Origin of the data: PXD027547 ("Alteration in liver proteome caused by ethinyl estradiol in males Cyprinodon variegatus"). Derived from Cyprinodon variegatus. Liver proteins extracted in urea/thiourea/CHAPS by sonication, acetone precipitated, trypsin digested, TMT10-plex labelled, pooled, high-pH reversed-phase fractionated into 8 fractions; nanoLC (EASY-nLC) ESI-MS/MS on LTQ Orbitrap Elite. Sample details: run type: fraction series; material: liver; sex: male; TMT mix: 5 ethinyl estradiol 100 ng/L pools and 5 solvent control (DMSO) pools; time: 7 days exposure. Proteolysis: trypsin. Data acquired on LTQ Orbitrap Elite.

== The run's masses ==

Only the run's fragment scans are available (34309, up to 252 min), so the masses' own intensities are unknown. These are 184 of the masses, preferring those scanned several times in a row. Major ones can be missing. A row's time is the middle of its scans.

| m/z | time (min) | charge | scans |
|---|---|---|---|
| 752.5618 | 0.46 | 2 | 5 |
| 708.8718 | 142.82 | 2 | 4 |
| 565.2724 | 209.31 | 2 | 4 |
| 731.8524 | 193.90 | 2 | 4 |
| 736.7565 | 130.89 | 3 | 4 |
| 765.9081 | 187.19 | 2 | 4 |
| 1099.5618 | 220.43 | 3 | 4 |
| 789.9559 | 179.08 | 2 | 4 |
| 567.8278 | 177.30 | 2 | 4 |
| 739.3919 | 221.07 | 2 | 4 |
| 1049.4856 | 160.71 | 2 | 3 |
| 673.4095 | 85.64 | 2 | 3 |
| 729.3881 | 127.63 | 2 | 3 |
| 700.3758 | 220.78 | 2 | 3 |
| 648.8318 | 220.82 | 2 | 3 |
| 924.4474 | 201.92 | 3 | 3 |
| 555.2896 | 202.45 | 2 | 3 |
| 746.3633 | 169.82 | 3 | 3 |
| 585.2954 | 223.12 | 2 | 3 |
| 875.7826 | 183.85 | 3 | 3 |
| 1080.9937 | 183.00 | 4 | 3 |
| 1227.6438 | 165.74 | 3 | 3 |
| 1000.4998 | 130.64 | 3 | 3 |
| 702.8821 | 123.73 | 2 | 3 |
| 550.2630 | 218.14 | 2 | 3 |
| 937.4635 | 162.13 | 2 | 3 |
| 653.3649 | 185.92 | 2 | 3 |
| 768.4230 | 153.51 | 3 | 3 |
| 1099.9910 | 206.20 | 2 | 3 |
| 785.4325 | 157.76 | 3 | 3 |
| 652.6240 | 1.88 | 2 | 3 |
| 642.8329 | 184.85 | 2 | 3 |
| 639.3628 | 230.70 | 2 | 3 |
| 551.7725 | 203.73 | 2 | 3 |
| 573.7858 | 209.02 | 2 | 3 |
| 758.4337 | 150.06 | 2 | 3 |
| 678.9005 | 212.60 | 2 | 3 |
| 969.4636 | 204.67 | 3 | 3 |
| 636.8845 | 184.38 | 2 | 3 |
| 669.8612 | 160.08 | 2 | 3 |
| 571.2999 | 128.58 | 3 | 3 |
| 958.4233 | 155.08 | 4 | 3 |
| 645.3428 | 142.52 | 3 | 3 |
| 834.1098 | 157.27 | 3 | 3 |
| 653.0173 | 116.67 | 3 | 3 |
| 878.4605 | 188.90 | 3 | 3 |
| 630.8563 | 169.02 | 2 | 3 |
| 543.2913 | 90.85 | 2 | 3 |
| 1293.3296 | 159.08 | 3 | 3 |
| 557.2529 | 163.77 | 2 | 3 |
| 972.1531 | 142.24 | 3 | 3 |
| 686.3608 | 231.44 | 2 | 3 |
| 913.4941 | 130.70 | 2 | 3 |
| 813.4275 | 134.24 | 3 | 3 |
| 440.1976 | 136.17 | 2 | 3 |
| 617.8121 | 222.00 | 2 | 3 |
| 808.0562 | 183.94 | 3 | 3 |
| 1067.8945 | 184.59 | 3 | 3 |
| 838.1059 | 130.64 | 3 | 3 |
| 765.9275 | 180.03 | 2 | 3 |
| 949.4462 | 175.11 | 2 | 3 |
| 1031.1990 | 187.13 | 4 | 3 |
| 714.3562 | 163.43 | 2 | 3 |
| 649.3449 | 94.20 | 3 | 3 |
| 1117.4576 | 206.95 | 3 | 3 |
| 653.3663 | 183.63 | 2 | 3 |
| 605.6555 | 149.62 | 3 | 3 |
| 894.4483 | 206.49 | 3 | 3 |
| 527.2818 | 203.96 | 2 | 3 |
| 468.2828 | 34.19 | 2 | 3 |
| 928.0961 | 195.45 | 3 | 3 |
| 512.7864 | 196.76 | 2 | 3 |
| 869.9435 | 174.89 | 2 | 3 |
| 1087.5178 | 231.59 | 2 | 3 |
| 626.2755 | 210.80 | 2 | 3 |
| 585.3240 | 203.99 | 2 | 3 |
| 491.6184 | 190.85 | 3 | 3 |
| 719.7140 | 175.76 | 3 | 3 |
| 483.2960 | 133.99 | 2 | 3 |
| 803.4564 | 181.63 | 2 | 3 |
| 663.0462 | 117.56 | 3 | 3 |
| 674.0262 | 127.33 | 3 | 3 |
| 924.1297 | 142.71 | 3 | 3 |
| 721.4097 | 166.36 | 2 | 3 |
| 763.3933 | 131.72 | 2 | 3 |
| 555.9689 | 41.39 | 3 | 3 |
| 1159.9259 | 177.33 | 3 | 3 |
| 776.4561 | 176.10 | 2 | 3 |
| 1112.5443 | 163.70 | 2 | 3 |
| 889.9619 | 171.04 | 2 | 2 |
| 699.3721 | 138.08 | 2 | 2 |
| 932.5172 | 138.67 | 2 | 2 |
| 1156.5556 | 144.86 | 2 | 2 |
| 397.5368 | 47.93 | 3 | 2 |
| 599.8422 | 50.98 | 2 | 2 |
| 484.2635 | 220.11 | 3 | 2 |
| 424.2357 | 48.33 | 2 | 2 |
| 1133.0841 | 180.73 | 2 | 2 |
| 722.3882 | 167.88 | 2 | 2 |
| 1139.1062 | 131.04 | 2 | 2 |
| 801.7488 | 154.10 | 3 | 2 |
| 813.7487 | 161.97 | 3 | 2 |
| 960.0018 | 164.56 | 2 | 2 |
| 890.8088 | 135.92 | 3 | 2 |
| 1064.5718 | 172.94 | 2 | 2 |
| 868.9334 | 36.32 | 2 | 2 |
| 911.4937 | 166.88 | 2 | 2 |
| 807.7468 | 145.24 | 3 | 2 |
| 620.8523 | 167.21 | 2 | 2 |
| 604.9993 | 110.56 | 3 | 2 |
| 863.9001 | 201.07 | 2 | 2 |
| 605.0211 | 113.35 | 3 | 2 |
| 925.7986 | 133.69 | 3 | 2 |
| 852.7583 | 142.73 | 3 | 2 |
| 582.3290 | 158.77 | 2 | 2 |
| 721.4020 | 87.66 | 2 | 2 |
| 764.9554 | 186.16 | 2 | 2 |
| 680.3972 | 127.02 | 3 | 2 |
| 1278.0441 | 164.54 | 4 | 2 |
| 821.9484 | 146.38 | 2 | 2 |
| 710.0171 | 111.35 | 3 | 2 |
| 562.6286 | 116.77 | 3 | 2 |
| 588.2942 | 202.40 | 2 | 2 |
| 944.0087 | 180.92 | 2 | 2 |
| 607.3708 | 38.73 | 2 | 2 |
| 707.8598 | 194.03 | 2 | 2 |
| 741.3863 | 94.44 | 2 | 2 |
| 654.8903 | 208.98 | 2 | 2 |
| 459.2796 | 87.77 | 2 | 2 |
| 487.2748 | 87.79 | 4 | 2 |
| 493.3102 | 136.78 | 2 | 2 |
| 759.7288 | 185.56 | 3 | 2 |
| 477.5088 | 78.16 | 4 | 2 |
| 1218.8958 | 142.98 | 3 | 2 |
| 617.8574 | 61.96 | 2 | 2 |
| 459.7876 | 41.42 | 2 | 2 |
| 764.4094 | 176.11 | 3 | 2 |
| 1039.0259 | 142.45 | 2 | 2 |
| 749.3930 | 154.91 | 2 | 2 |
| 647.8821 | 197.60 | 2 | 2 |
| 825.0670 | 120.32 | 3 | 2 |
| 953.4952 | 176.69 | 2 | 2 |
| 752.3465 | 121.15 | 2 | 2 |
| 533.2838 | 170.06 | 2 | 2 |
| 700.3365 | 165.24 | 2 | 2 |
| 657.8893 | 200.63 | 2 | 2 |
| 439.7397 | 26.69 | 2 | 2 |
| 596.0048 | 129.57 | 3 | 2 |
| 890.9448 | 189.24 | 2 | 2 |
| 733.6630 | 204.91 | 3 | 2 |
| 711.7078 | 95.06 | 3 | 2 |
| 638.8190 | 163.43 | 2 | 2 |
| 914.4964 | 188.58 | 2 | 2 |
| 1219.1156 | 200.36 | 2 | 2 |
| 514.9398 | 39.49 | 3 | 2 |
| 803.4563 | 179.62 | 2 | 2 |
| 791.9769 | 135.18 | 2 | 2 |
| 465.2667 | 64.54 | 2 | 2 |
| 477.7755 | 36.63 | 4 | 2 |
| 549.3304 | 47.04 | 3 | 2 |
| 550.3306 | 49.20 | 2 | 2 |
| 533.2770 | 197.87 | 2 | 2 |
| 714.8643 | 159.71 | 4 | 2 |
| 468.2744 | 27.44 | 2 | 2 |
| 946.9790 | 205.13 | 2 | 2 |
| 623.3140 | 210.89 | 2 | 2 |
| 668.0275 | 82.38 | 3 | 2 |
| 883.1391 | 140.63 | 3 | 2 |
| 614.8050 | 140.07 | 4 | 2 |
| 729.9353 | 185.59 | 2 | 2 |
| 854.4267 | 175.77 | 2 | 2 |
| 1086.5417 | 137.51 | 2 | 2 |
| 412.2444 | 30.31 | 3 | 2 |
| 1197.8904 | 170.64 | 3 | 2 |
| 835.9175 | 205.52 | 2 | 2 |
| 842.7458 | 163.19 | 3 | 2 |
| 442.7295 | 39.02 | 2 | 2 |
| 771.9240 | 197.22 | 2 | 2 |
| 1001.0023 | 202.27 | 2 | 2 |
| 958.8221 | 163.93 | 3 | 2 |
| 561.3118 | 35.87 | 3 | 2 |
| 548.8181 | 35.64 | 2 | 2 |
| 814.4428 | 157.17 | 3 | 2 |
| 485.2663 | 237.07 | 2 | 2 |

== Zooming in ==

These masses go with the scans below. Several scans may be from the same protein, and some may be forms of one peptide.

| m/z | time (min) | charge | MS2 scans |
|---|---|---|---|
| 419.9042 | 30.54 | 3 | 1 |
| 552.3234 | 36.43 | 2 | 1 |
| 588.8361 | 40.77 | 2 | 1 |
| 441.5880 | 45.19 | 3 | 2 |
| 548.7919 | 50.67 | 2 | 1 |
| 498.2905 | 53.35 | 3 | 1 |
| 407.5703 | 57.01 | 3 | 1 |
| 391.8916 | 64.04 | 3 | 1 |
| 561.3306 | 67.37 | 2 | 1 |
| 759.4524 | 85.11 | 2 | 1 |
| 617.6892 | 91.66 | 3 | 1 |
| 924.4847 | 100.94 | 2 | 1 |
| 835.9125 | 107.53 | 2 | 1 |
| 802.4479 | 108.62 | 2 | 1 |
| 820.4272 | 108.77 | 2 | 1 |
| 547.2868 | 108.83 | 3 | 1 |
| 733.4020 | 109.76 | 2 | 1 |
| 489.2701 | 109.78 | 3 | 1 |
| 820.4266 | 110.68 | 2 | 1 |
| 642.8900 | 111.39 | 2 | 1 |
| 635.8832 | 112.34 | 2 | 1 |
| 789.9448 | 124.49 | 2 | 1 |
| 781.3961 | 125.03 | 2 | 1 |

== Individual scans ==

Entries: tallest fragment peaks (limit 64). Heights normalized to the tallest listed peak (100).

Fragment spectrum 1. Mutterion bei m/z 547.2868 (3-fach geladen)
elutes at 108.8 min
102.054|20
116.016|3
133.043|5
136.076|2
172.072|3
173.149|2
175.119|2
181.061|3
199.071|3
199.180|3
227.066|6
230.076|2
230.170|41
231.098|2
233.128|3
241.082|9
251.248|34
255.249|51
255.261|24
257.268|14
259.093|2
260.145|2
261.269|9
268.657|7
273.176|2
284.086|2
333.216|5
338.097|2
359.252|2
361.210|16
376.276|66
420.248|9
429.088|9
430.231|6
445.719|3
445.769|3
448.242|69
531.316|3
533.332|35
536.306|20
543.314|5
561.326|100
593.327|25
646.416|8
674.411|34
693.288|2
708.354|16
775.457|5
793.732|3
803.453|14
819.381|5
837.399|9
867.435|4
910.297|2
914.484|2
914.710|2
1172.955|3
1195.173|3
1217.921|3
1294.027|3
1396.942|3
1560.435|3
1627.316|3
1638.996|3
Top hit: [+229.1629]-MSLIEEDGC[+57.0215]K[+229.1629] (confidence 0.99)
Identified fragments:
102.054|20 = immonium E
116.016|3 = none
133.043|5 = immonium C(cam)
136.076|2 = none
172.072|3 = none
173.149|2 = none
175.119|2 = none
181.061|3 = none
199.071|3 = none
199.180|3 = none
227.066|6 = none
230.076|2 = none
230.170|41 = cleaved tag
231.098|2 = int. EE-CO
233.128|3 = none
241.082|9 = int. EE-H2O
251.248|34 = none
255.249|51 = none
255.261|24 = none
257.268|14 = none
259.093|2 = int. EE
260.145|2 = y2-NH3 2+
261.269|9 = none
268.657|7 = y2 2+
273.176|2 = none
284.086|2 = none
333.216|5 = a1
338.097|2 = none
359.252|2 = y1-NH3
361.210|16 = b1
376.276|66 = y1
420.248|9 = a2
429.088|9 = none
430.231|6 = b2-H2O
445.719|3 = none
445.769|3 = none
448.242|69 = b2
531.316|3 = none
533.332|35 = a3
536.306|20 = y2
543.314|5 = b3-H2O
561.326|100 = b3
593.327|25 = y3
646.416|8 = a4
674.411|34 = b4
693.288|2 = none
708.354|16 = y4
775.457|5 = a5
793.732|3 = none
803.453|14 = b5
819.381|5 = y5-H2O
837.399|9 = y5
867.435|4 = none
910.297|2 = none
914.484|2 = b6-H2O
914.710|2 = none
1172.955|3 = none
1195.173|3 = none
1217.921|3 = none
1294.027|3 = none
1396.942|3 = none
1560.435|3 = none
1627.316|3 = none
1638.996|3 = none

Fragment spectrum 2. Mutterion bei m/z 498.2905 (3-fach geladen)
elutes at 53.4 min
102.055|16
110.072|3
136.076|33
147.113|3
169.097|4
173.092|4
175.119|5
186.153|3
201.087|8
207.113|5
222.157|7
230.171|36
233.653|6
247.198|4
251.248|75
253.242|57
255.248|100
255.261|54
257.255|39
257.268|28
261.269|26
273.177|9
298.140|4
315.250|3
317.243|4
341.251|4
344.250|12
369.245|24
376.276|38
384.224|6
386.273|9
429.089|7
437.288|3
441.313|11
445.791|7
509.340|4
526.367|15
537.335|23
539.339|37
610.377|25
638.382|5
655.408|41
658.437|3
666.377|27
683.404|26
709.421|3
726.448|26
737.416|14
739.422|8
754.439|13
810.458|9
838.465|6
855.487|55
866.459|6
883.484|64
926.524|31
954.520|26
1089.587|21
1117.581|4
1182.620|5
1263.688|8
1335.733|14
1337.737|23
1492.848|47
Top hit: [+229.1629]-RPAEAEAYK[+229.1629] (confidence 0.99)
Identified fragments:
102.055|16 = immonium E
110.072|3 = none
136.076|33 = immonium Y
147.113|3 = none
169.097|4 = none
173.092|4 = none
175.119|5 = none
186.153|3 = none
201.087|8 = none
207.113|5 = none
222.157|7 = none
230.171|36 = cleaved tag
233.653|6 = b2-NH3 2+
247.198|4 = none
251.248|75 = none
253.242|57 = none
255.248|100 = none
255.261|54 = none
257.255|39 = none
257.268|28 = none
261.269|26 = none
273.177|9 = none
298.140|4 = int. PAE
315.250|3 = none
317.243|4 = none
341.251|4 = none
344.250|12 = none
369.245|24 = none
376.276|38 = y1
384.224|6 = none
386.273|9 = b1
429.089|7 = none
437.288|3 = none
441.313|11 = none
445.791|7 = none
509.340|4 = none
526.367|15 = a3
537.335|23 = b3-NH3
539.339|37 = y2
610.377|25 = y3
638.382|5 = none
655.408|41 = a4
658.437|3 = none
666.377|27 = b4-NH3
683.404|26 = b4
709.421|3 = none
726.448|26 = a5
737.416|14 = b5-NH3
739.422|8 = y4
754.439|13 = b5
810.458|9 = y5
838.465|6 = none
855.487|55 = a6
866.459|6 = b6-NH3
883.484|64 = b6
926.524|31 = a7
954.520|26 = b7
1089.587|21 = y8-H2O
1117.581|4 = b8
1182.620|5 = none
1263.688|8 = none
1335.733|14 = none
1337.737|23 = none
1492.848|47 = precursor

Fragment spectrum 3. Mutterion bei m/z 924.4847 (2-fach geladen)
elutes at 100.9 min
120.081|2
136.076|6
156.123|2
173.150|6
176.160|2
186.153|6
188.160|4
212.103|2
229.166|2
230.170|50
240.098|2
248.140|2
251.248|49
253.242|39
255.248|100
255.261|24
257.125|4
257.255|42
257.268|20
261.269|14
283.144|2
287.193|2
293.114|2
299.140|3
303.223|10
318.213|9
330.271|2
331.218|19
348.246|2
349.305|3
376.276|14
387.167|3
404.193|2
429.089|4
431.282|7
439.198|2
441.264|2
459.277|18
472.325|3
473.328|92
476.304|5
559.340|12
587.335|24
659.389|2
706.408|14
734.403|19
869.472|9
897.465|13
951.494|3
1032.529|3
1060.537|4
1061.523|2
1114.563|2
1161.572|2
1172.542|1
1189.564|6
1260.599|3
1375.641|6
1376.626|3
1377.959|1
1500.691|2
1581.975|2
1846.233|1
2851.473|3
Top hit: [+229.1629]-TQQFYYEADPK[+229.1629] (confidence 0.99)
Identified fragments:
120.081|2 = immonium F
136.076|6 = immonium Y
156.123|2 = none
173.150|6 = none
176.160|2 = none
186.153|6 = none
188.160|4 = none
212.103|2 = none
229.166|2 = none
230.170|50 = cleaved tag
240.098|2 = none
248.140|2 = none
251.248|49 = none
253.242|39 = none
255.248|100 = none
255.261|24 = none
257.125|4 = none
257.255|42 = none
257.268|20 = none
261.269|14 = none
283.144|2 = none
287.193|2 = none
293.114|2 = none
299.140|3 = none
303.223|10 = a1
318.213|9 = none
330.271|2 = none
331.218|19 = b1
348.246|2 = none
349.305|3 = none
376.276|14 = y1
387.167|3 = none
404.193|2 = int. QQF
429.089|4 = none
431.282|7 = a2
439.198|2 = int. QFY
441.264|2 = b2-H2O
459.277|18 = b2
472.325|3 = none
473.328|92 = y2
476.304|5 = none
559.340|12 = a3
587.335|24 = b3
659.389|2 = y4
706.408|14 = a4
734.403|19 = b4
869.472|9 = a5
897.465|13 = b5
951.494|3 = y6
1032.529|3 = a6
1060.537|4 = b6
1061.523|2 = none
1114.563|2 = y7
1161.572|2 = a7
1172.542|1 = b7-NH3
1189.564|6 = b7
1260.599|3 = b8
1375.641|6 = b9
1376.626|3 = none
1377.959|1 = none
1500.691|2 = none
1581.975|2 = none
1846.233|1 = none
2851.473|3 = none

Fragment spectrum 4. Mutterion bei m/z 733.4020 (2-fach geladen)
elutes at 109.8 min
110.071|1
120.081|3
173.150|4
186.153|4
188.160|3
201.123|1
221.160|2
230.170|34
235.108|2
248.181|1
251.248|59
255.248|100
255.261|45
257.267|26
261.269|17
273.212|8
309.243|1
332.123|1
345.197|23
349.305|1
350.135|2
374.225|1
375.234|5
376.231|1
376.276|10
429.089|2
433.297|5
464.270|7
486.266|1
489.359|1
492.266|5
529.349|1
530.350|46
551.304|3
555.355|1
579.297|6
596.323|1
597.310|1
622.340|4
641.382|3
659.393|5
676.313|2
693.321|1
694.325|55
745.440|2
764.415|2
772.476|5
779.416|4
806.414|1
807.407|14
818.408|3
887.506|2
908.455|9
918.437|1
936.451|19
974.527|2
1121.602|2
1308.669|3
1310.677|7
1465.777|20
Top hit: [+229.1629]-DFSDLEPGK[+229.1629] (confidence 0.99)
Identified fragments:
110.071|1 = none
120.081|3 = immonium F
173.150|4 = none
186.153|4 = none
188.160|3 = none
201.123|1 = none
221.160|2 = none
230.170|34 = cleaved tag
235.108|2 = none
248.181|1 = none
251.248|59 = none
255.248|100 = none
255.261|45 = none
257.267|26 = none
261.269|17 = none
273.212|8 = none
309.243|1 = none
332.123|1 = int. FSD-H2O
345.197|23 = b1
349.305|1 = none
350.135|2 = int. FSD
374.225|1 = none
375.234|5 = none
376.231|1 = none
376.276|10 = y1
429.089|2 = none
433.297|5 = y2
464.270|7 = a2
486.266|1 = none
489.359|1 = none
492.266|5 = b2
529.349|1 = none
530.350|46 = y3
551.304|3 = a3
555.355|1 = none
579.297|6 = b3
596.323|1 = none
597.310|1 = none
622.340|4 = none
641.382|3 = y4-H2O
659.393|5 = y4
676.313|2 = b4-H2O
693.321|1 = none
694.325|55 = b4
745.440|2 = none
764.415|2 = none
772.476|5 = y5
779.416|4 = a5
806.414|1 = none
807.407|14 = b5
818.408|3 = none
887.506|2 = y6
908.455|9 = a6
918.437|1 = b6-H2O
936.451|19 = b6
974.527|2 = y7
1121.602|2 = y8
1308.669|3 = none
1310.677|7 = none
1465.777|20 = none

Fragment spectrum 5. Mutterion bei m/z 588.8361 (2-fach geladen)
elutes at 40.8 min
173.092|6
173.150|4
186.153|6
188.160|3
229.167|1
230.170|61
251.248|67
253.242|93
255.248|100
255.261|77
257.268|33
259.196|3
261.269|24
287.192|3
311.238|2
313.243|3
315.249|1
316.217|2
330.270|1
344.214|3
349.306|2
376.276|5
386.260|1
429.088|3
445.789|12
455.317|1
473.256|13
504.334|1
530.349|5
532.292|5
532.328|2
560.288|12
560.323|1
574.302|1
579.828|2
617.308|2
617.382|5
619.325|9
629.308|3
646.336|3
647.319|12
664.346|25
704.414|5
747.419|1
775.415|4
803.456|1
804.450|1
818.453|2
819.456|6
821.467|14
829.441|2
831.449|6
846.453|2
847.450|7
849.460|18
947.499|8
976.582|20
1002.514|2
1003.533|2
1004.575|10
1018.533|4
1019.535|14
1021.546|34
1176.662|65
Top hit: [+229.1629]-GGESSK[+229.1629]PG (confidence 0.80)
Identified fragments:
173.092|6 = y2
173.150|4 = none
186.153|6 = none
188.160|3 = none
229.167|1 = none
230.170|61 = cleaved tag
251.248|67 = none
253.242|93 = none
255.248|100 = none
255.261|77 = none
257.268|33 = none
259.196|3 = a1
261.269|24 = none
287.192|3 = b1
311.238|2 = none
313.243|3 = none
315.249|1 = none
316.217|2 = a2
330.270|1 = none
344.214|3 = b2
349.306|2 = none
376.276|5 = none
386.260|1 = none
429.088|3 = none
445.789|12 = none
455.317|1 = none
473.256|13 = b3
504.334|1 = none
530.349|5 = y3
532.292|5 = a4
532.328|2 = none
560.288|12 = b4
560.323|1 = none
574.302|1 = none
579.828|2 = precursor-H2O 2+
617.308|2 = none
617.382|5 = y4
619.325|9 = a5
629.308|3 = b5-H2O
646.336|3 = none
647.319|12 = b5
664.346|25 = none
704.414|5 = y5
747.419|1 = none
775.415|4 = none
803.456|1 = none
804.450|1 = none
818.453|2 = none
819.456|6 = none
821.467|14 = none
829.441|2 = none
831.449|6 = none
846.453|2 = none
847.450|7 = none
849.460|18 = none
947.499|8 = none
976.582|20 = a6
1002.514|2 = none
1003.533|2 = none
1004.575|10 = b6
1018.533|4 = none
1019.535|14 = none
1021.546|34 = none
1176.662|65 = precursor

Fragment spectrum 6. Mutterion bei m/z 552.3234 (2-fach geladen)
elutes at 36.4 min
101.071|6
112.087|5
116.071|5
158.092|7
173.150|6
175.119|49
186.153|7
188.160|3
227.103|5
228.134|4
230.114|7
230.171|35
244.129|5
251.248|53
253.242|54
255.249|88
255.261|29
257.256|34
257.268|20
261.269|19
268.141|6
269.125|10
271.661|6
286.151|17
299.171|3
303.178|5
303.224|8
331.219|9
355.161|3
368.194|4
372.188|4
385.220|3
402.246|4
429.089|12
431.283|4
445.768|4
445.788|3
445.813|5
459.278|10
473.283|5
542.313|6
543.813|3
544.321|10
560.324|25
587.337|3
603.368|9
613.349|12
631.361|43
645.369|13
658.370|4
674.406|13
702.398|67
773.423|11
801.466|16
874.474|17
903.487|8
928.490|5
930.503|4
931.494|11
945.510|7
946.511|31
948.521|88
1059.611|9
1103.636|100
Top hit: [+229.1629]-TQTAAVQR (confidence 0.99)
Identified fragments:
101.071|6 = immonium Q
112.087|5 = immonium R-NH3
116.071|5 = none
158.092|7 = y1-NH3
173.150|6 = none
175.119|49 = y1
186.153|7 = none
188.160|3 = none
227.103|5 = none
228.134|4 = none
230.114|7 = none
230.171|35 = cleaved tag
244.129|5 = int. TAA
251.248|53 = none
253.242|54 = none
255.249|88 = none
255.261|29 = none
257.256|34 = none
257.268|20 = none
261.269|19 = none
268.141|6 = none
269.125|10 = none
271.661|6 = none
286.151|17 = y2-NH3
299.171|3 = int. AVQ
303.178|5 = y2
303.224|8 = a1
331.219|9 = b1
355.161|3 = none
368.194|4 = none
372.188|4 = int. QTAA
385.220|3 = y3-NH3
402.246|4 = y3
429.089|12 = none
431.283|4 = a2
445.768|4 = none
445.788|3 = none
445.813|5 = none
459.278|10 = b2
473.283|5 = y4
542.313|6 = b3-H2O
543.813|3 = precursor-NH3 2+
544.321|10 = y5
560.324|25 = b3
587.337|3 = none
603.368|9 = a4
613.349|12 = b4-H2O
631.361|43 = b4
645.369|13 = y6
658.370|4 = none
674.406|13 = a5
702.398|67 = b5
773.423|11 = y7
801.466|16 = b6
874.474|17 = none
903.487|8 = none
928.490|5 = none
930.503|4 = none
931.494|11 = none
945.510|7 = none
946.511|31 = none
948.521|88 = none
1059.611|9 = none
1103.636|100 = precursor

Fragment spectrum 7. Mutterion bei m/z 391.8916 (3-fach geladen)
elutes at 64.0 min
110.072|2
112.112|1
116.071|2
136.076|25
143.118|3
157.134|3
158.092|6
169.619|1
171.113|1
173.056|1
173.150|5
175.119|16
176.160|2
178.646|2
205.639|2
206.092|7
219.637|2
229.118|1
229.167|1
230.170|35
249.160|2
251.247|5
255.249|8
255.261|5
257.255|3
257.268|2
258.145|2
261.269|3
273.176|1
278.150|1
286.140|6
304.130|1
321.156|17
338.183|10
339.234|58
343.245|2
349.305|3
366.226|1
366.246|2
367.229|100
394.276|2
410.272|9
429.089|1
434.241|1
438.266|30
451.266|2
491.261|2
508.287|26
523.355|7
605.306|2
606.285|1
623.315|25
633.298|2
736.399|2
Top hit: [+229.1629]-HAIDGLYR (confidence 0.99)
Identified fragments:
110.072|2 = immonium H
112.112|1 = none
116.071|2 = none
136.076|25 = immonium Y
143.118|3 = int. GL-CO
157.134|3 = none
158.092|6 = y1-NH3
169.619|1 = none
171.113|1 = int. GL
173.056|1 = int. DG
173.150|5 = none
175.119|16 = y1
176.160|2 = none
178.646|2 = none
205.639|2 = none
206.092|7 = none
219.637|2 = b2 2+
229.118|1 = int. ID
229.167|1 = none
230.170|35 = cleaved tag
249.160|2 = none
251.247|5 = none
255.249|8 = none
255.261|5 = none
257.255|3 = none
257.268|2 = none
258.145|2 = none
261.269|3 = none
273.176|1 = none
278.150|1 = none
286.140|6 = int. IDG
304.130|1 = none
321.156|17 = y2-NH3
338.183|10 = y2
339.234|58 = a1
343.245|2 = none
349.305|3 = none
366.226|1 = none
366.246|2 = none
367.229|100 = b1
394.276|2 = none
410.272|9 = a2
429.089|1 = none
434.241|1 = y3-NH3
438.266|30 = b2
451.266|2 = y3
491.261|2 = y4-NH3
508.287|26 = y4
523.355|7 = a3
605.306|2 = y5-H2O
606.285|1 = y5-NH3
623.315|25 = y5
633.298|2 = none
736.399|2 = y6

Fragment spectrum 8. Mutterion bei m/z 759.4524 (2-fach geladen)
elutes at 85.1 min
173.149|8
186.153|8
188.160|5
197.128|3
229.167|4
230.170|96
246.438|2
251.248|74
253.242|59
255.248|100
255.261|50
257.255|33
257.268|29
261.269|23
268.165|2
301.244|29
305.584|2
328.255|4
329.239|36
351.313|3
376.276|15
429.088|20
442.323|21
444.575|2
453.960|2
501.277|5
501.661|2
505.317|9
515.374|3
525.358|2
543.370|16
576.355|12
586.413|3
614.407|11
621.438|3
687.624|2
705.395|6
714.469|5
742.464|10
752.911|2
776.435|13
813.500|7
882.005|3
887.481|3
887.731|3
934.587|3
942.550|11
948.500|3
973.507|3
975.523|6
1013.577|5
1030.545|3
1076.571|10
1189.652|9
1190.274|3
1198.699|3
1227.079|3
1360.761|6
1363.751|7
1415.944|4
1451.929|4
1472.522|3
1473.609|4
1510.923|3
Top hit: [+229.1629]-VLTAQAEAEK[+229.1629] (confidence 0.99)
Identified fragments:
173.149|8 = none
186.153|8 = none
188.160|5 = none
197.128|3 = none
229.167|4 = none
230.170|96 = cleaved tag
246.438|2 = none
251.248|74 = none
253.242|59 = none
255.248|100 = none
255.261|50 = none
257.255|33 = none
257.268|29 = none
261.269|23 = none
268.165|2 = none
301.244|29 = a1
305.584|2 = none
328.255|4 = none
329.239|36 = b1
351.313|3 = none
376.276|15 = y1
429.088|20 = none
442.323|21 = b2
444.575|2 = none
453.960|2 = none
501.277|5 = none
501.661|2 = none
505.317|9 = y2
515.374|3 = a3
525.358|2 = b3-H2O
543.370|16 = b3
576.355|12 = y3
586.413|3 = a4
614.407|11 = b4
621.438|3 = none
687.624|2 = none
705.395|6 = y4
714.469|5 = a5
742.464|10 = b5
752.911|2 = none
776.435|13 = y5
813.500|7 = b6
882.005|3 = none
887.481|3 = none
887.731|3 = none
934.587|3 = none
942.550|11 = b7
948.500|3 = none
973.507|3 = none
975.523|6 = y7
1013.577|5 = b8
1030.545|3 = none
1076.571|10 = y8
1189.652|9 = y9
1190.274|3 = none
1198.699|3 = none
1227.079|3 = none
1360.761|6 = none
1363.751|7 = none
1415.944|4 = none
1451.929|4 = none
1472.522|3 = none
1473.609|4 = none
1510.923|3 = none

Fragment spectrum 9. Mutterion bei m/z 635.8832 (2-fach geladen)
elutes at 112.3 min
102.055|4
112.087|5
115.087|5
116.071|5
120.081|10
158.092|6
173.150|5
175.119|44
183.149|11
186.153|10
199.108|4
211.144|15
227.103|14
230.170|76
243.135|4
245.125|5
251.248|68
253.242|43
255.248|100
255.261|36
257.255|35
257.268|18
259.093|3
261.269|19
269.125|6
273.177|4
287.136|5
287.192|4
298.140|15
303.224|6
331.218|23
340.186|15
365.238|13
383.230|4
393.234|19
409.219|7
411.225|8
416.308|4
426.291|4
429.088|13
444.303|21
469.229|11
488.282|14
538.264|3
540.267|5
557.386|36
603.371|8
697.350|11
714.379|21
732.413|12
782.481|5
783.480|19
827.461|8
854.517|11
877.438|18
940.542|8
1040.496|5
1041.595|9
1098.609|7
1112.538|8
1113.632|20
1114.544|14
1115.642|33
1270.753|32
Top hit: [+229.1629]-TILPEALER (confidence 0.99)
Identified fragments:
102.055|4 = immonium E
112.087|5 = immonium R-NH3
115.087|5 = none
116.071|5 = none
120.081|10 = none
158.092|6 = y1-NH3
173.150|5 = none
175.119|44 = y1
183.149|11 = none
186.153|10 = none
199.108|4 = none
211.144|15 = none
227.103|14 = none
230.170|76 = cleaved tag
243.135|4 = none
245.125|5 = none
251.248|68 = none
253.242|43 = none
255.248|100 = none
255.261|36 = none
257.255|35 = none
257.268|18 = none
259.093|3 = none
261.269|19 = none
269.125|6 = none
273.177|4 = none
287.136|5 = y2-NH3
287.192|4 = none
298.140|15 = int. PEA
303.224|6 = a1
331.218|23 = b1
340.186|15 = int. LPE
365.238|13 = none
383.230|4 = none
393.234|19 = none
409.219|7 = none
411.225|8 = int. LPEA
416.308|4 = a2
426.291|4 = b2-H2O
429.088|13 = none
444.303|21 = b2
469.229|11 = none
488.282|14 = y4
538.264|3 = none
540.267|5 = int. PEALE
557.386|36 = b3
603.371|8 = none
697.350|11 = y6-NH3
714.379|21 = y6
732.413|12 = none
782.481|5 = none
783.480|19 = b5
827.461|8 = y7
854.517|11 = b6
877.438|18 = none
940.542|8 = y8
1040.496|5 = none
1041.595|9 = none
1098.609|7 = none
1112.538|8 = none
1113.632|20 = none
1114.544|14 = none
1115.642|33 = none
1270.753|32 = precursor

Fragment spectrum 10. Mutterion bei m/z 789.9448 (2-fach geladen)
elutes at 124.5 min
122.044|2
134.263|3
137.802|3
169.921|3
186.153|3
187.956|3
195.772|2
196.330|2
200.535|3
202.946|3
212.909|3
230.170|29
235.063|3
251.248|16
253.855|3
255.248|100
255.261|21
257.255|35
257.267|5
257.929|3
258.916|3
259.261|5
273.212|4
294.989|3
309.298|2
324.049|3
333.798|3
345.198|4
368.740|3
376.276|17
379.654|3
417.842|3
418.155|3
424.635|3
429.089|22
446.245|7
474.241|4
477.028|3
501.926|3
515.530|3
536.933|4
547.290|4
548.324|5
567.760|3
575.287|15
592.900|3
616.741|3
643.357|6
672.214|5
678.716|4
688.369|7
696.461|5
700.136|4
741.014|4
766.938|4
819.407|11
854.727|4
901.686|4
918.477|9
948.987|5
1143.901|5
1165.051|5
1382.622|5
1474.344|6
Top hit: [+229.1629]-DETIMVLGDK[+229.1629] (confidence 0.99)
Identified fragments:
122.044|2 = none
134.263|3 = none
137.802|3 = none
169.921|3 = none
186.153|3 = none
187.956|3 = none
195.772|2 = none
196.330|2 = none
200.535|3 = none
202.946|3 = none
212.909|3 = none
230.170|29 = cleaved tag
235.063|3 = none
251.248|16 = none
253.855|3 = none
255.248|100 = none
255.261|21 = none
257.255|35 = none
257.267|5 = none
257.929|3 = none
258.916|3 = none
259.261|5 = none
273.212|4 = none
294.989|3 = none
309.298|2 = none
324.049|3 = none
333.798|3 = none
345.198|4 = b1
368.740|3 = none
376.276|17 = y1
379.654|3 = none
417.842|3 = none
418.155|3 = none
424.635|3 = none
429.089|22 = none
446.245|7 = a2
474.241|4 = b2
477.028|3 = none
501.926|3 = none
515.530|3 = none
536.933|4 = none
547.290|4 = a3
548.324|5 = y3
567.760|3 = none
575.287|15 = b3
592.900|3 = none
616.741|3 = none
643.357|6 = none
672.214|5 = none
678.716|4 = none
688.369|7 = b4
696.461|5 = none
700.136|4 = none
741.014|4 = none
766.938|4 = none
819.407|11 = b5
854.727|4 = none
901.686|4 = none
918.477|9 = b6
948.987|5 = none
1143.901|5 = none
1165.051|5 = none
1382.622|5 = none
1474.344|6 = none

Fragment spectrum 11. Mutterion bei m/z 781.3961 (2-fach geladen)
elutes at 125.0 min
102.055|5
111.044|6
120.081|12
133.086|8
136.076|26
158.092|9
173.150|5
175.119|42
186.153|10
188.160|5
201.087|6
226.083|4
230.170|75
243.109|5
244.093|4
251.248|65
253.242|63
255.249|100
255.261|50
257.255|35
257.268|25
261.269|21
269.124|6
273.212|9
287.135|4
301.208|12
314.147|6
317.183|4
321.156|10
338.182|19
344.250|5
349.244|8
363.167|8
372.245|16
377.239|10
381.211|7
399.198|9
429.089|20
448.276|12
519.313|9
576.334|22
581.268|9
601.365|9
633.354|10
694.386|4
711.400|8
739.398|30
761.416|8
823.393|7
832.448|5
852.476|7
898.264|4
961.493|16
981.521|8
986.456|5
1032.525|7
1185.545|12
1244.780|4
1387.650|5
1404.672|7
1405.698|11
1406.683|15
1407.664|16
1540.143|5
Top hit: [+229.1629]-FAQYLENEYR (confidence 0.99)
Identified fragments:
102.055|5 = immonium E
111.044|6 = none
120.081|12 = immonium F
133.086|8 = none
136.076|26 = immonium Y
158.092|9 = y1-NH3
173.150|5 = none
175.119|42 = y1
186.153|10 = none
188.160|5 = none
201.087|6 = none
226.083|4 = none
230.170|75 = cleaved tag
243.109|5 = none
244.093|4 = none
251.248|65 = none
253.242|63 = none
255.249|100 = none
255.261|50 = none
257.255|35 = none
257.268|25 = none
261.269|21 = none
269.124|6 = none
273.212|9 = none
287.135|4 = none
301.208|12 = none
314.147|6 = none
317.183|4 = none
321.156|10 = y2-NH3
338.182|19 = y2
344.250|5 = none
349.244|8 = a1
363.167|8 = int. AQY
372.245|16 = none
377.239|10 = b1
381.211|7 = none
399.198|9 = none
429.089|20 = none
448.276|12 = b2
519.313|9 = none
576.334|22 = b3
581.268|9 = y4
601.365|9 = none
633.354|10 = none
694.386|4 = none
711.400|8 = a4
739.398|30 = b4
761.416|8 = none
823.393|7 = y6
832.448|5 = none
852.476|7 = b5
898.264|4 = none
961.493|16 = none
981.521|8 = b6
986.456|5 = y7
1032.525|7 = none
1185.545|12 = y9
1244.780|4 = none
1387.650|5 = none
1404.672|7 = none
1405.698|11 = none
1406.683|15 = none
1407.664|16 = none
1540.143|5 = none

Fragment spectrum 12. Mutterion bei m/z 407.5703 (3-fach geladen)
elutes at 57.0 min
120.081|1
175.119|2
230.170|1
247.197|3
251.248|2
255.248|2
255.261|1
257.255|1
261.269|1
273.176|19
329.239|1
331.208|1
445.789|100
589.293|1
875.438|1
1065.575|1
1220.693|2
Top hit: [+229.1629]-VFREEGVR (confidence 0.90)
Identified fragments:
120.081|1 = immonium F
175.119|2 = y1
230.170|1 = cleaved tag
247.197|3 = none
251.248|2 = none
255.248|2 = none
255.261|1 = none
257.255|1 = none
261.269|1 = none
273.176|19 = none
329.239|1 = b1
331.208|1 = y3
445.789|100 = none
589.293|1 = y5
875.438|1 = y7-NH3
1065.575|1 = none
1220.693|2 = precursor

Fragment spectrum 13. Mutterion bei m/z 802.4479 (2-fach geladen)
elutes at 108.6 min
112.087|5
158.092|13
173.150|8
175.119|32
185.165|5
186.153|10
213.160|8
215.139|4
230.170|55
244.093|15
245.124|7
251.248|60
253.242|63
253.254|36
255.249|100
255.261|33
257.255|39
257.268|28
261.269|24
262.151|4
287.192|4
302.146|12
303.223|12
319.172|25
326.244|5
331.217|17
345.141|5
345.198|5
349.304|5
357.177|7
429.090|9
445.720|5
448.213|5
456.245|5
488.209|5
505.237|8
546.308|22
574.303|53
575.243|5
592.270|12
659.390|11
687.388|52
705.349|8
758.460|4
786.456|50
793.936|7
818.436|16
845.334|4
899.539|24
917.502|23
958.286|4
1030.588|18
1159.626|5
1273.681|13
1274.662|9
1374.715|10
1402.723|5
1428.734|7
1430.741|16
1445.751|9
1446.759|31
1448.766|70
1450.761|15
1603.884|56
Top hit: [+229.1629]-TNEIVILSGEGSR (confidence 0.99)
Identified fragments:
112.087|5 = immonium R-NH3
158.092|13 = y1-NH3
173.150|8 = none
175.119|32 = y1
185.165|5 = none
186.153|10 = none
213.160|8 = none
215.139|4 = none
230.170|55 = cleaved tag
244.093|15 = int. GEG
245.124|7 = y2-NH3
251.248|60 = none
253.242|63 = none
253.254|36 = none
255.249|100 = none
255.261|33 = none
257.255|39 = none
257.268|28 = none
261.269|24 = none
262.151|4 = y2
287.192|4 = none
302.146|12 = y3-NH3
303.223|12 = a1
319.172|25 = y3
326.244|5 = int. IVI
331.217|17 = b1
345.141|5 = none
345.198|5 = none
349.304|5 = none
357.177|7 = int. NEI
429.090|9 = none
445.720|5 = none
448.213|5 = y4
456.245|5 = int. NEIV
488.209|5 = y5-NH3
505.237|8 = y5
546.308|22 = a3
574.303|53 = b3
575.243|5 = y6-NH3
592.270|12 = y6
659.390|11 = a4
687.388|52 = b4
705.349|8 = y7
758.460|4 = a5
786.456|50 = b5
793.936|7 = precursor-NH3 2+
818.436|16 = y8
845.334|4 = none
899.539|24 = b6
917.502|23 = y9
958.286|4 = none
1030.588|18 = y10
1159.626|5 = y11
1273.681|13 = y12
1274.662|9 = none
1374.715|10 = none
1402.723|5 = none
1428.734|7 = none
1430.741|16 = none
1445.751|9 = none
1446.759|31 = none
1448.766|70 = none
1450.761|15 = none
1603.884|56 = precursor

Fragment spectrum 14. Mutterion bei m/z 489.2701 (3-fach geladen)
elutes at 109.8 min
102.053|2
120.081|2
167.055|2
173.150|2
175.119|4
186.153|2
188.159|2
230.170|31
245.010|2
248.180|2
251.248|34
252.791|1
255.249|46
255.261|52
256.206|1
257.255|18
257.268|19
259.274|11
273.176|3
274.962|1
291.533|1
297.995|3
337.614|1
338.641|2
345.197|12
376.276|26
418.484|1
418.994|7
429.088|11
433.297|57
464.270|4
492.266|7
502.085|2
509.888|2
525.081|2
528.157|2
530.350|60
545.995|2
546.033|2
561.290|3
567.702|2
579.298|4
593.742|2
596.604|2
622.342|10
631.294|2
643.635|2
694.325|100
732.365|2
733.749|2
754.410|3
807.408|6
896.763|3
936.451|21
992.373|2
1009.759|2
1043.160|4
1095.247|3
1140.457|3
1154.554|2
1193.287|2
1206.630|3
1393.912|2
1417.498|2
Same neutral mass as scan 4, in a different charge state and at about the same time. Recurring here: scan 4's b2, b3, b4, b5, b6, y1, y2 and y3.
Top hit: [+229.1629]-DFSDLEPGK[+229.1629] (confidence 0.99)
Identified fragments:
102.053|2 = none
120.081|2 = immonium F
167.055|2 = none
173.150|2 = none
175.119|4 = none
186.153|2 = none
188.159|2 = none
230.170|31 = cleaved tag
245.010|2 = none
248.180|2 = none
251.248|34 = none
252.791|1 = none
255.249|46 = none
255.261|52 = none
256.206|1 = none
257.255|18 = none
257.268|19 = none
259.274|11 = none
273.176|3 = none
274.962|1 = none
291.533|1 = none
297.995|3 = none
337.614|1 = none
338.641|2 = none
345.197|12 = b1
376.276|26 = y1
418.484|1 = none
418.994|7 = none
429.088|11 = none
433.297|57 = y2
464.270|4 = a2
492.266|7 = b2
502.085|2 = none
509.888|2 = none
525.081|2 = none
528.157|2 = none
530.350|60 = y3
545.995|2 = none
546.033|2 = none
561.290|3 = b3-H2O
567.702|2 = none
579.298|4 = b3
593.742|2 = none
596.604|2 = none
622.342|10 = none
631.294|2 = none
643.635|2 = none
694.325|100 = b4
732.365|2 = none
733.749|2 = none
754.410|3 = none
807.408|6 = b5
896.763|3 = none
936.451|21 = b6
992.373|2 = none
1009.759|2 = none
1043.160|4 = none
1095.247|3 = none
1140.457|3 = none
1154.554|2 = none
1193.287|2 = none
1206.630|3 = none
1393.912|2 = none
1417.498|2 = none

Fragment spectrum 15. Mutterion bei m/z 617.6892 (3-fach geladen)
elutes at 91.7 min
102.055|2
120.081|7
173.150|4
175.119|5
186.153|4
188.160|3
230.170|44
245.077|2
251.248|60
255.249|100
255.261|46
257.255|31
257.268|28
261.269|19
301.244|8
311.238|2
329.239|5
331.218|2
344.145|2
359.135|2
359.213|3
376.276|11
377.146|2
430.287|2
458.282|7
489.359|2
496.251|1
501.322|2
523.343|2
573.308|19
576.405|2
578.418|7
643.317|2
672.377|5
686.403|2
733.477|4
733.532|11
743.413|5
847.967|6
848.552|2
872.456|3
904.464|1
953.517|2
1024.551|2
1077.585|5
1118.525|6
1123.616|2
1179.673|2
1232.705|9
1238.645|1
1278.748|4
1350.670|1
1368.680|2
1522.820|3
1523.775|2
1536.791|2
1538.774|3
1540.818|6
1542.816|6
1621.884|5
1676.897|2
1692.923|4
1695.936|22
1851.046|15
Top hit: [+229.1629]-VEDVAEMDK[+229.1629]K[+229.1629] (confidence 0.99)
Identified fragments:
102.055|2 = immonium E
120.081|7 = none
173.150|4 = none
175.119|5 = none
186.153|4 = none
188.160|3 = none
230.170|44 = cleaved tag
245.077|2 = none
251.248|60 = none
255.249|100 = none
255.261|46 = none
257.255|31 = none
257.268|28 = none
261.269|19 = none
301.244|8 = a1
311.238|2 = none
329.239|5 = b1
331.218|2 = none
344.145|2 = none
359.135|2 = none
359.213|3 = none
376.276|11 = y1
377.146|2 = none
430.287|2 = a2
458.282|7 = b2
489.359|2 = none
496.251|1 = none
501.322|2 = none
523.343|2 = none
573.308|19 = b3
576.405|2 = none
578.418|7 = none
643.317|2 = none
672.377|5 = b4
686.403|2 = none
733.477|4 = none
733.532|11 = y2
743.413|5 = b5
847.967|6 = none
848.552|2 = none
872.456|3 = b6
904.464|1 = none
953.517|2 = none
1024.551|2 = none
1077.585|5 = none
1118.525|6 = b8
1123.616|2 = none
1179.673|2 = y6
1232.705|9 = none
1238.645|1 = none
1278.748|4 = y7
1350.670|1 = none
1368.680|2 = none
1522.820|3 = y9
1523.775|2 = none
1536.791|2 = none
1538.774|3 = none
1540.818|6 = none
1542.816|6 = none
1621.884|5 = none
1676.897|2 = none
1692.923|4 = none
1695.936|22 = none
1851.046|15 = precursor

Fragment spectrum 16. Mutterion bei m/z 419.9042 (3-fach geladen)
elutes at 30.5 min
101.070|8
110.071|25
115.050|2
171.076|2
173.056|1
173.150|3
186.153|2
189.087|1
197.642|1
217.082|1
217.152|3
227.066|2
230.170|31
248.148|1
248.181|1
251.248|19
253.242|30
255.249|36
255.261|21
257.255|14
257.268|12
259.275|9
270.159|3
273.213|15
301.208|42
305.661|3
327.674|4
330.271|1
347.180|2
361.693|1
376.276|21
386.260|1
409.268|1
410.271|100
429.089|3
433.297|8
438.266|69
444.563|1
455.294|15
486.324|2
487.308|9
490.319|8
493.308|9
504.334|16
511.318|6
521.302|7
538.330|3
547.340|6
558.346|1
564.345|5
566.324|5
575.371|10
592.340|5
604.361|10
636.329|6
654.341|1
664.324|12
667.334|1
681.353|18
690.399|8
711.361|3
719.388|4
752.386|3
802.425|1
Top hit: [+229.1629]-HASENNK[+229.1629] (confidence 0.50)
Identified fragments:
101.070|8 = none
110.071|25 = immonium H
115.050|2 = none
171.076|2 = none
173.056|1 = none
173.150|3 = none
186.153|2 = none
189.087|1 = none
197.642|1 = none
217.082|1 = none
217.152|3 = none
227.066|2 = none
230.170|31 = cleaved tag
248.148|1 = none
248.181|1 = none
251.248|19 = none
253.242|30 = none
255.249|36 = none
255.261|21 = none
257.255|14 = none
257.268|12 = none
259.275|9 = none
270.159|3 = none
273.213|15 = none
301.208|42 = none
305.661|3 = none
327.674|4 = b4 2+
330.271|1 = none
347.180|2 = none
361.693|1 = none
376.276|21 = y1
386.260|1 = none
409.268|1 = none
410.271|100 = a2
429.089|3 = none
433.297|8 = none
438.266|69 = b2
444.563|1 = none
455.294|15 = none
486.324|2 = none
487.308|9 = none
490.319|8 = y2
493.308|9 = none
504.334|16 = none
511.318|6 = none
521.302|7 = none
538.330|3 = none
547.340|6 = none
558.346|1 = none
564.345|5 = none
566.324|5 = none
575.371|10 = none
592.340|5 = none
604.361|10 = y3
636.329|6 = b4-H2O
654.341|1 = b4
664.324|12 = none
667.334|1 = none
681.353|18 = none
690.399|8 = none
711.361|3 = none
719.388|4 = none
752.386|3 = none
802.425|1 = y5-H2O

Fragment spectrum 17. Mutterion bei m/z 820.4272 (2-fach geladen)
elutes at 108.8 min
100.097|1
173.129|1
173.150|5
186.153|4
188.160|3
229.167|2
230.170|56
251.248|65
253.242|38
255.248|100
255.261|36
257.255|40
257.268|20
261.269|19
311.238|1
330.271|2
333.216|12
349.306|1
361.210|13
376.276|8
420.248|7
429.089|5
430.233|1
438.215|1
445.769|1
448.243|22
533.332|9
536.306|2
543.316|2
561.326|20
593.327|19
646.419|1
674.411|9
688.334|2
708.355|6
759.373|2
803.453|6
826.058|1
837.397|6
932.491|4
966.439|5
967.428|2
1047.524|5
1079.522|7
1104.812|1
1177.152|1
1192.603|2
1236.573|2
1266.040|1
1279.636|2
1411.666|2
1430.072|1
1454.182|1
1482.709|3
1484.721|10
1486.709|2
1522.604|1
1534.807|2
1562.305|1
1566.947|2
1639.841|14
Same neutral mass as scan 1, in a different charge state and at about the same time. The peaks in common include scan 1's b3, b4, b5, y1, y2, y3, y4 and y5.
Top hit: [+229.1629]-MSLIEEDGC[+57.0215]K[+229.1629] (confidence 0.99)
Identified fragments:
100.097|1 = none
173.129|1 = none
173.150|5 = none
186.153|4 = none
188.160|3 = none
229.167|2 = none
230.170|56 = cleaved tag
251.248|65 = none
253.242|38 = none
255.248|100 = none
255.261|36 = none
257.255|40 = none
257.268|20 = none
261.269|19 = none
311.238|1 = none
330.271|2 = none
333.216|12 = a1
349.306|1 = none
361.210|13 = b1
376.276|8 = y1
420.248|7 = a2
429.089|5 = none
430.233|1 = b2-H2O
438.215|1 = none
445.769|1 = none
448.243|22 = b2
533.332|9 = a3
536.306|2 = y2
543.316|2 = b3-H2O
561.326|20 = b3
593.327|19 = y3
646.419|1 = a4
674.411|9 = b4
688.334|2 = none
708.355|6 = y4
759.373|2 = none
803.453|6 = b5
826.058|1 = none
837.397|6 = y5
932.491|4 = b6
966.439|5 = y6
967.428|2 = none
1047.524|5 = b7
1079.522|7 = y7
1104.812|1 = none
1177.152|1 = none
1192.603|2 = y8
1236.573|2 = none
1266.040|1 = none
1279.636|2 = y9
1411.666|2 = none
1430.072|1 = none
1454.182|1 = none
1482.709|3 = none
1484.721|10 = none
1486.709|2 = none
1522.604|1 = none
1534.807|2 = none
1562.305|1 = none
1566.947|2 = none
1639.841|14 = precursor

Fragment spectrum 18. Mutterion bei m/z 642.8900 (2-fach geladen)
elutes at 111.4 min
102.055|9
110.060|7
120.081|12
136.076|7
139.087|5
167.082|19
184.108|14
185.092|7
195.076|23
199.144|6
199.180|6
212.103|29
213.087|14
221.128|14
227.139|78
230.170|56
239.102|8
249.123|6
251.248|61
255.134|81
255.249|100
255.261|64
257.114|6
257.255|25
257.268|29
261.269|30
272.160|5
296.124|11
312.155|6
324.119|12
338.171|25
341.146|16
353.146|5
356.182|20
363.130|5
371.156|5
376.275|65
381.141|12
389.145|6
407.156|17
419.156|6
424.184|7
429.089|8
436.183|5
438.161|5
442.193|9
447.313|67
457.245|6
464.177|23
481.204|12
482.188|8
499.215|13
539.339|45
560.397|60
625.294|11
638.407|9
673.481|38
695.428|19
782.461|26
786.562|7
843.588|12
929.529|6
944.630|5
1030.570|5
Top hit: no peptide assigned

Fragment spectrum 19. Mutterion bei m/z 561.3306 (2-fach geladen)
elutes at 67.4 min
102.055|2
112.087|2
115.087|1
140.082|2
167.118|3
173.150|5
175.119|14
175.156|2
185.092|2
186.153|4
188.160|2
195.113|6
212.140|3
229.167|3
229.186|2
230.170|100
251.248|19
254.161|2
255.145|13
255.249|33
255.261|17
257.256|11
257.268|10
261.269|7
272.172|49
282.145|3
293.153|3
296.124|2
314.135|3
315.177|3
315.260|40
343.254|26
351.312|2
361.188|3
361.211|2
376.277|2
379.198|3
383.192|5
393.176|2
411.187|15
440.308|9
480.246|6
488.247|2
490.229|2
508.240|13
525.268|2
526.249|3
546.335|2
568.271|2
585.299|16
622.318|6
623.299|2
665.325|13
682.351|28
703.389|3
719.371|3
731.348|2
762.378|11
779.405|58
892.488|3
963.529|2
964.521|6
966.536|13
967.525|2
Top hit: [+229.1629]-IPPPSEPR (confidence 0.99)
Identified fragments:
102.055|2 = immonium E
112.087|2 = immonium R-NH3
115.087|1 = none
140.082|2 = none
167.118|3 = int. PP-CO
173.150|5 = none
175.119|14 = y1
175.156|2 = none
185.092|2 = int. PS
186.153|4 = none
188.160|2 = none
195.113|6 = int. PP
212.140|3 = none
229.167|3 = none
229.186|2 = none
230.170|100 = cleaved tag
251.248|19 = none
254.161|2 = y2-H2O
255.145|13 = y2-NH3
255.249|33 = none
255.261|17 = none
257.256|11 = none
257.268|10 = none
261.269|7 = none
272.172|49 = y2
282.145|3 = int. PPS
293.153|3 = y5 2+
296.124|2 = int. PSE-H2O
314.135|3 = int. PSE
315.177|3 = none
315.260|40 = a1
343.254|26 = b1
351.312|2 = none
361.188|3 = none
361.211|2 = none
376.277|2 = none
379.198|3 = int. PPPS
383.192|5 = none
393.176|2 = none
411.187|15 = int. PPSE
440.308|9 = b2
480.246|6 = none
488.247|2 = y4
490.229|2 = none
508.240|13 = int. PPPSE
525.268|2 = none
526.249|3 = none
546.335|2 = none
568.271|2 = y5-NH3
585.299|16 = y5
622.318|6 = none
623.299|2 = none
665.325|13 = y6-NH3
682.351|28 = y6
703.389|3 = none
719.371|3 = none
731.348|2 = none
762.378|11 = y7-NH3
779.405|58 = y7
892.488|3 = none
963.529|2 = none
964.521|6 = none
966.536|13 = none
967.525|2 = none

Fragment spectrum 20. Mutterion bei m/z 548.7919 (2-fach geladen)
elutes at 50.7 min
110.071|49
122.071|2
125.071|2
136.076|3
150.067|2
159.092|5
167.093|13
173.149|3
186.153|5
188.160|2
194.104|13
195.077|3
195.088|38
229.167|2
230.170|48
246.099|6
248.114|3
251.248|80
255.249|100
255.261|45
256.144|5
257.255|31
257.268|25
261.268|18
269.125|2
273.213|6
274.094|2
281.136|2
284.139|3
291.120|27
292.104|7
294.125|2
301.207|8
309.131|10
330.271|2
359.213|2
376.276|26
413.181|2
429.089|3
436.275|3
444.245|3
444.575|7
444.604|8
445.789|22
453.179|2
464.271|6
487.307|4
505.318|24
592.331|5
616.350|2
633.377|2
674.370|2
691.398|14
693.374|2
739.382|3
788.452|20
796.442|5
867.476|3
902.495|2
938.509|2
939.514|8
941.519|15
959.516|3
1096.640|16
Top hit: HGNPWEK[+229.1629] (confidence 0.99)
Identified fragments:
110.071|49 = immonium H
122.071|2 = none
125.071|2 = none
136.076|3 = none
150.067|2 = none
159.092|5 = immonium W
167.093|13 = a2
173.149|3 = none
186.153|5 = none
188.160|2 = none
194.104|13 = none
195.077|3 = none
195.088|38 = b2
229.167|2 = none
230.170|48 = cleaved tag
246.099|6 = none
248.114|3 = none
251.248|80 = none
255.249|100 = none
255.261|45 = none
256.144|5 = none
257.255|31 = none
257.268|25 = none
261.268|18 = none
269.125|2 = int. GNP
273.213|6 = none
274.094|2 = none
281.136|2 = a3
284.139|3 = none
291.120|27 = b3-H2O
292.104|7 = b3-NH3
294.125|2 = none
301.207|8 = none
309.131|10 = b3
330.271|2 = none
359.213|2 = none
376.276|26 = y1
413.181|2 = int. PWE
429.089|3 = none
436.275|3 = none
444.245|3 = none
444.575|7 = none
444.604|8 = none
445.789|22 = none
453.179|2 = none
464.271|6 = none
487.307|4 = y2-H2O
505.318|24 = y2
592.331|5 = none
616.350|2 = none
633.377|2 = none
674.370|2 = y3-NH3
691.398|14 = y3
693.374|2 = none
739.382|3 = none
788.452|20 = y4
796.442|5 = none
867.476|3 = none
902.495|2 = y5
938.509|2 = none
939.514|8 = none
941.519|15 = none
959.516|3 = y6
1096.640|16 = none

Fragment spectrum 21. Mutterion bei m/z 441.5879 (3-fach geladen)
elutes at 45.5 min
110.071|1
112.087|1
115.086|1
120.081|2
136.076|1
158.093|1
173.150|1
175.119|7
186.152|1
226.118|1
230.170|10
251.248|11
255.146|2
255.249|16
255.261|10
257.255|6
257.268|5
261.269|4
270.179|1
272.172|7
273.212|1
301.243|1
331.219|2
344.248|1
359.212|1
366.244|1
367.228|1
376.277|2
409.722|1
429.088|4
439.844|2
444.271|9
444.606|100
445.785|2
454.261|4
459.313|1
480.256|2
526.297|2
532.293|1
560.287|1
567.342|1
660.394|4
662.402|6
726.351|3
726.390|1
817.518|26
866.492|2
Top hit: no peptide assigned

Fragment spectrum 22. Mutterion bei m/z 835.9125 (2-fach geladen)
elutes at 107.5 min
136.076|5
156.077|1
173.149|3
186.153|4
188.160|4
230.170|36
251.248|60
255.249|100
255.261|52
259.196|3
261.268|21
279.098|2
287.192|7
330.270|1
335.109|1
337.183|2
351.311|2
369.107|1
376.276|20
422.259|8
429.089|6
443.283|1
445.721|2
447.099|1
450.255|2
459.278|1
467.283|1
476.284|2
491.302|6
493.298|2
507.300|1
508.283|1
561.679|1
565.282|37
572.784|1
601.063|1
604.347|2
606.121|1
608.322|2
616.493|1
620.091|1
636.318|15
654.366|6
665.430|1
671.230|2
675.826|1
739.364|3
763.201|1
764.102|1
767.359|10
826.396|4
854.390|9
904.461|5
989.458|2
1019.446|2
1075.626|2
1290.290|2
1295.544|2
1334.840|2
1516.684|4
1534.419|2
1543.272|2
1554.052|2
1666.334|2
Top hit: [+229.1629]-GYDAMSYYDK[+229.1629] (confidence 0.99)
Identified fragments:
136.076|5 = immonium Y
156.077|1 = none
173.149|3 = none
186.153|4 = none
188.160|4 = none
230.170|36 = cleaved tag
251.248|60 = none
255.249|100 = none
255.261|52 = none
259.196|3 = a1
261.268|21 = none
279.098|2 = none
287.192|7 = b1
330.270|1 = none
335.109|1 = none
337.183|2 = none
351.311|2 = none
369.107|1 = none
376.276|20 = y1
422.259|8 = a2
429.089|6 = none
443.283|1 = none
445.721|2 = none
447.099|1 = none
450.255|2 = b2
459.278|1 = none
467.283|1 = none
476.284|2 = none
491.302|6 = y2
493.298|2 = none
507.300|1 = none
508.283|1 = none
561.679|1 = none
565.282|37 = b3
572.784|1 = none
601.063|1 = none
604.347|2 = none
606.121|1 = none
608.322|2 = a4
616.493|1 = none
620.091|1 = none
636.318|15 = b4
654.366|6 = y3
665.430|1 = none
671.230|2 = none
675.826|1 = none
739.364|3 = a5
763.201|1 = none
764.102|1 = none
767.359|10 = b5
826.396|4 = a6
854.390|9 = b6
904.461|5 = y5
989.458|2 = none
1019.446|2 = none
1075.626|2 = none
1290.290|2 = none
1295.544|2 = b9
1334.840|2 = none
1516.684|4 = none
1534.419|2 = none
1543.272|2 = none
1554.052|2 = none
1666.334|2 = none

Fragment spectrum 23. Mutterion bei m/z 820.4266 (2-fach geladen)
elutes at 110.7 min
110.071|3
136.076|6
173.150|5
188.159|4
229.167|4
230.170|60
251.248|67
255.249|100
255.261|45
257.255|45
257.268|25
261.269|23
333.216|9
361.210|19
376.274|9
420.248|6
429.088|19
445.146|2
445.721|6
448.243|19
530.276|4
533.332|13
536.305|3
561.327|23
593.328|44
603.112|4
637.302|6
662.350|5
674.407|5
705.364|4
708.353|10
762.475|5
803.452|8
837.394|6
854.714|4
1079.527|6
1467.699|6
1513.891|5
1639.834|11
Same neutral mass as scan 1, at another charge, but 2 min later. Recurring here: scan 1's b3, b4, b5, y1, y2, y3, y4 and y5.
Top hit: [+229.1629]-MSLIEEDGC[+57.0215]K[+229.1629] (confidence 0.99)
Identified fragments:
110.071|3 = none
136.076|6 = none
173.150|5 = none
188.159|4 = none
229.167|4 = none
230.170|60 = cleaved tag
251.248|67 = none
255.249|100 = none
255.261|45 = none
257.255|45 = none
257.268|25 = none
261.269|23 = none
333.216|9 = a1
361.210|19 = b1
376.274|9 = y1
420.248|6 = a2
429.088|19 = none
445.146|2 = none
445.721|6 = none
448.243|19 = b2
530.276|4 = none
533.332|13 = a3
536.305|3 = y2
561.327|23 = b3
593.328|44 = y3
603.112|4 = none
637.302|6 = none
662.350|5 = none
674.407|5 = b4
705.364|4 = none
708.353|10 = y4
762.475|5 = none
803.452|8 = b5
837.394|6 = y5
854.714|4 = none
1079.527|6 = y7
1467.699|6 = none
1513.891|5 = none
1639.834|11 = precursor

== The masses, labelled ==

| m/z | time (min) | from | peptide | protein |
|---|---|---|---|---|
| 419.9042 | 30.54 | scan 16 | [+229.1629]-HASENNK[+229.1629] (only a guess) | a variant or close relative of Adenosine kinase (A0A3Q2DBL2), if the peptide is right |
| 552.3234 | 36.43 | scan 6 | [+229.1629]-TQTAAVQR | FLOT2 |
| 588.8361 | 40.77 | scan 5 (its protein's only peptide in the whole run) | [+229.1629]-GGESSK[+229.1629]PG (uncertain) | Activated RNA polymerase II transcriptional coactivator p15 (A0A3Q2GQN5), if the peptide is right (rests on one peptide) |
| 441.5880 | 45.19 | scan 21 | not assigned | - |
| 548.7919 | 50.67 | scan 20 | HGNPWEK[+229.1629] | Alpha-1,4 glucan phosphorylase (A0A3Q2CIL7) |
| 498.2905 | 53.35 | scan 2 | [+229.1629]-RPAEAEAYK[+229.1629] | FLOT2 |
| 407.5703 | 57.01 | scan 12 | [+229.1629]-VFREEGVR | Mitochondrial dicarboxylate carrier (A0A3Q2D7N2) |
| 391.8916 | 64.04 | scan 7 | [+229.1629]-HAIDGLYR | Mitochondrial dicarboxylate carrier (A0A3Q2D7N2) |
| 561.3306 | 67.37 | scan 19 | [+229.1629]-IPPPSEPR | Alpha-1,4 glucan phosphorylase (A0A3Q2CIL7) |
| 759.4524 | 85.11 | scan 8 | [+229.1629]-VLTAQAEAEK[+229.1629] | FLOT2 |
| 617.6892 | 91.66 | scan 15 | [+229.1629]-VEDVAEMDK[+229.1629]K[+229.1629] | Alpha-1,4 glucan phosphorylase (A0A3Q2CIL7) |
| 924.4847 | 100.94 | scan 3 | [+229.1629]-TQQFYYEADPK[+229.1629] | Alpha-1,4 glucan phosphorylase (A0A3Q2CIL7) |
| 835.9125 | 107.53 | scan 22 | [+229.1629]-GYDAMSYYDK[+229.1629] | Alpha-1,4 glucan phosphorylase (A0A3Q2CIL7) |
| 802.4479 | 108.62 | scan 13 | [+229.1629]-TNEIVILSGEGSR | FLOT2 |
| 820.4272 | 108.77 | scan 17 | [+229.1629]-MSLIEEDGC[+57.0215]K[+229.1629] | Alpha-1,4 glucan phosphorylase (A0A3Q2CIL7) |
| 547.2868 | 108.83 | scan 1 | [+229.1629]-MSLIEEDGC[+57.0215]K[+229.1629] | Alpha-1,4 glucan phosphorylase (A0A3Q2CIL7) |
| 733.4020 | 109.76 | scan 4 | [+229.1629]-DFSDLEPGK[+229.1629] | Alpha-1,4 glucan phosphorylase (A0A3Q2CIL7) |
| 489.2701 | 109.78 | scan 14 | [+229.1629]-DFSDLEPGK[+229.1629] | Alpha-1,4 glucan phosphorylase (A0A3Q2CIL7) |
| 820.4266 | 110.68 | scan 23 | [+229.1629]-MSLIEEDGC[+57.0215]K[+229.1629] | Alpha-1,4 glucan phosphorylase (A0A3Q2CIL7) |
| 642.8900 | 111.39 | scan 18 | not assigned | - |
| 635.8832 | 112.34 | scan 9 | [+229.1629]-TILPEALER | Alpha-1,4 glucan phosphorylase (A0A3Q2CIL7) |
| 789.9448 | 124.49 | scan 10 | [+229.1629]-DETIMVLGDK[+229.1629] | Adenosine kinase (A0A3Q2DBL2) |
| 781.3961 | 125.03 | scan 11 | [+229.1629]-FAQYLENEYR | Alpha-1,4 glucan phosphorylase (A0A3Q2CIL7) |

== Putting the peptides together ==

- Scans 1, 3, 4, 9, 11, 14, 15, 17, 19, 20, 22 and 23: 9 peptides of Alpha-1,4 glucan phosphorylase (A0A3Q2CIL7). These scans cover residues 116-126, 231-237, 422-430, 472-481, 514-522, 589-598, 759-778 and 878-885 of its 898 residues.
- Scans 2, 6, 8 and 13: 4 peptides of Flotillin (FLOT2, A0A3Q2CZG6). These scans cover residues 170-177, 288-296, 309-318 and 378-390 of its 432 residues.
- Scans 7 and 12: 2 peptides of Mitochondrial dicarboxylate carrier (A0A3Q2D7N2). These scans cover residues 142-157 of its 286 residues.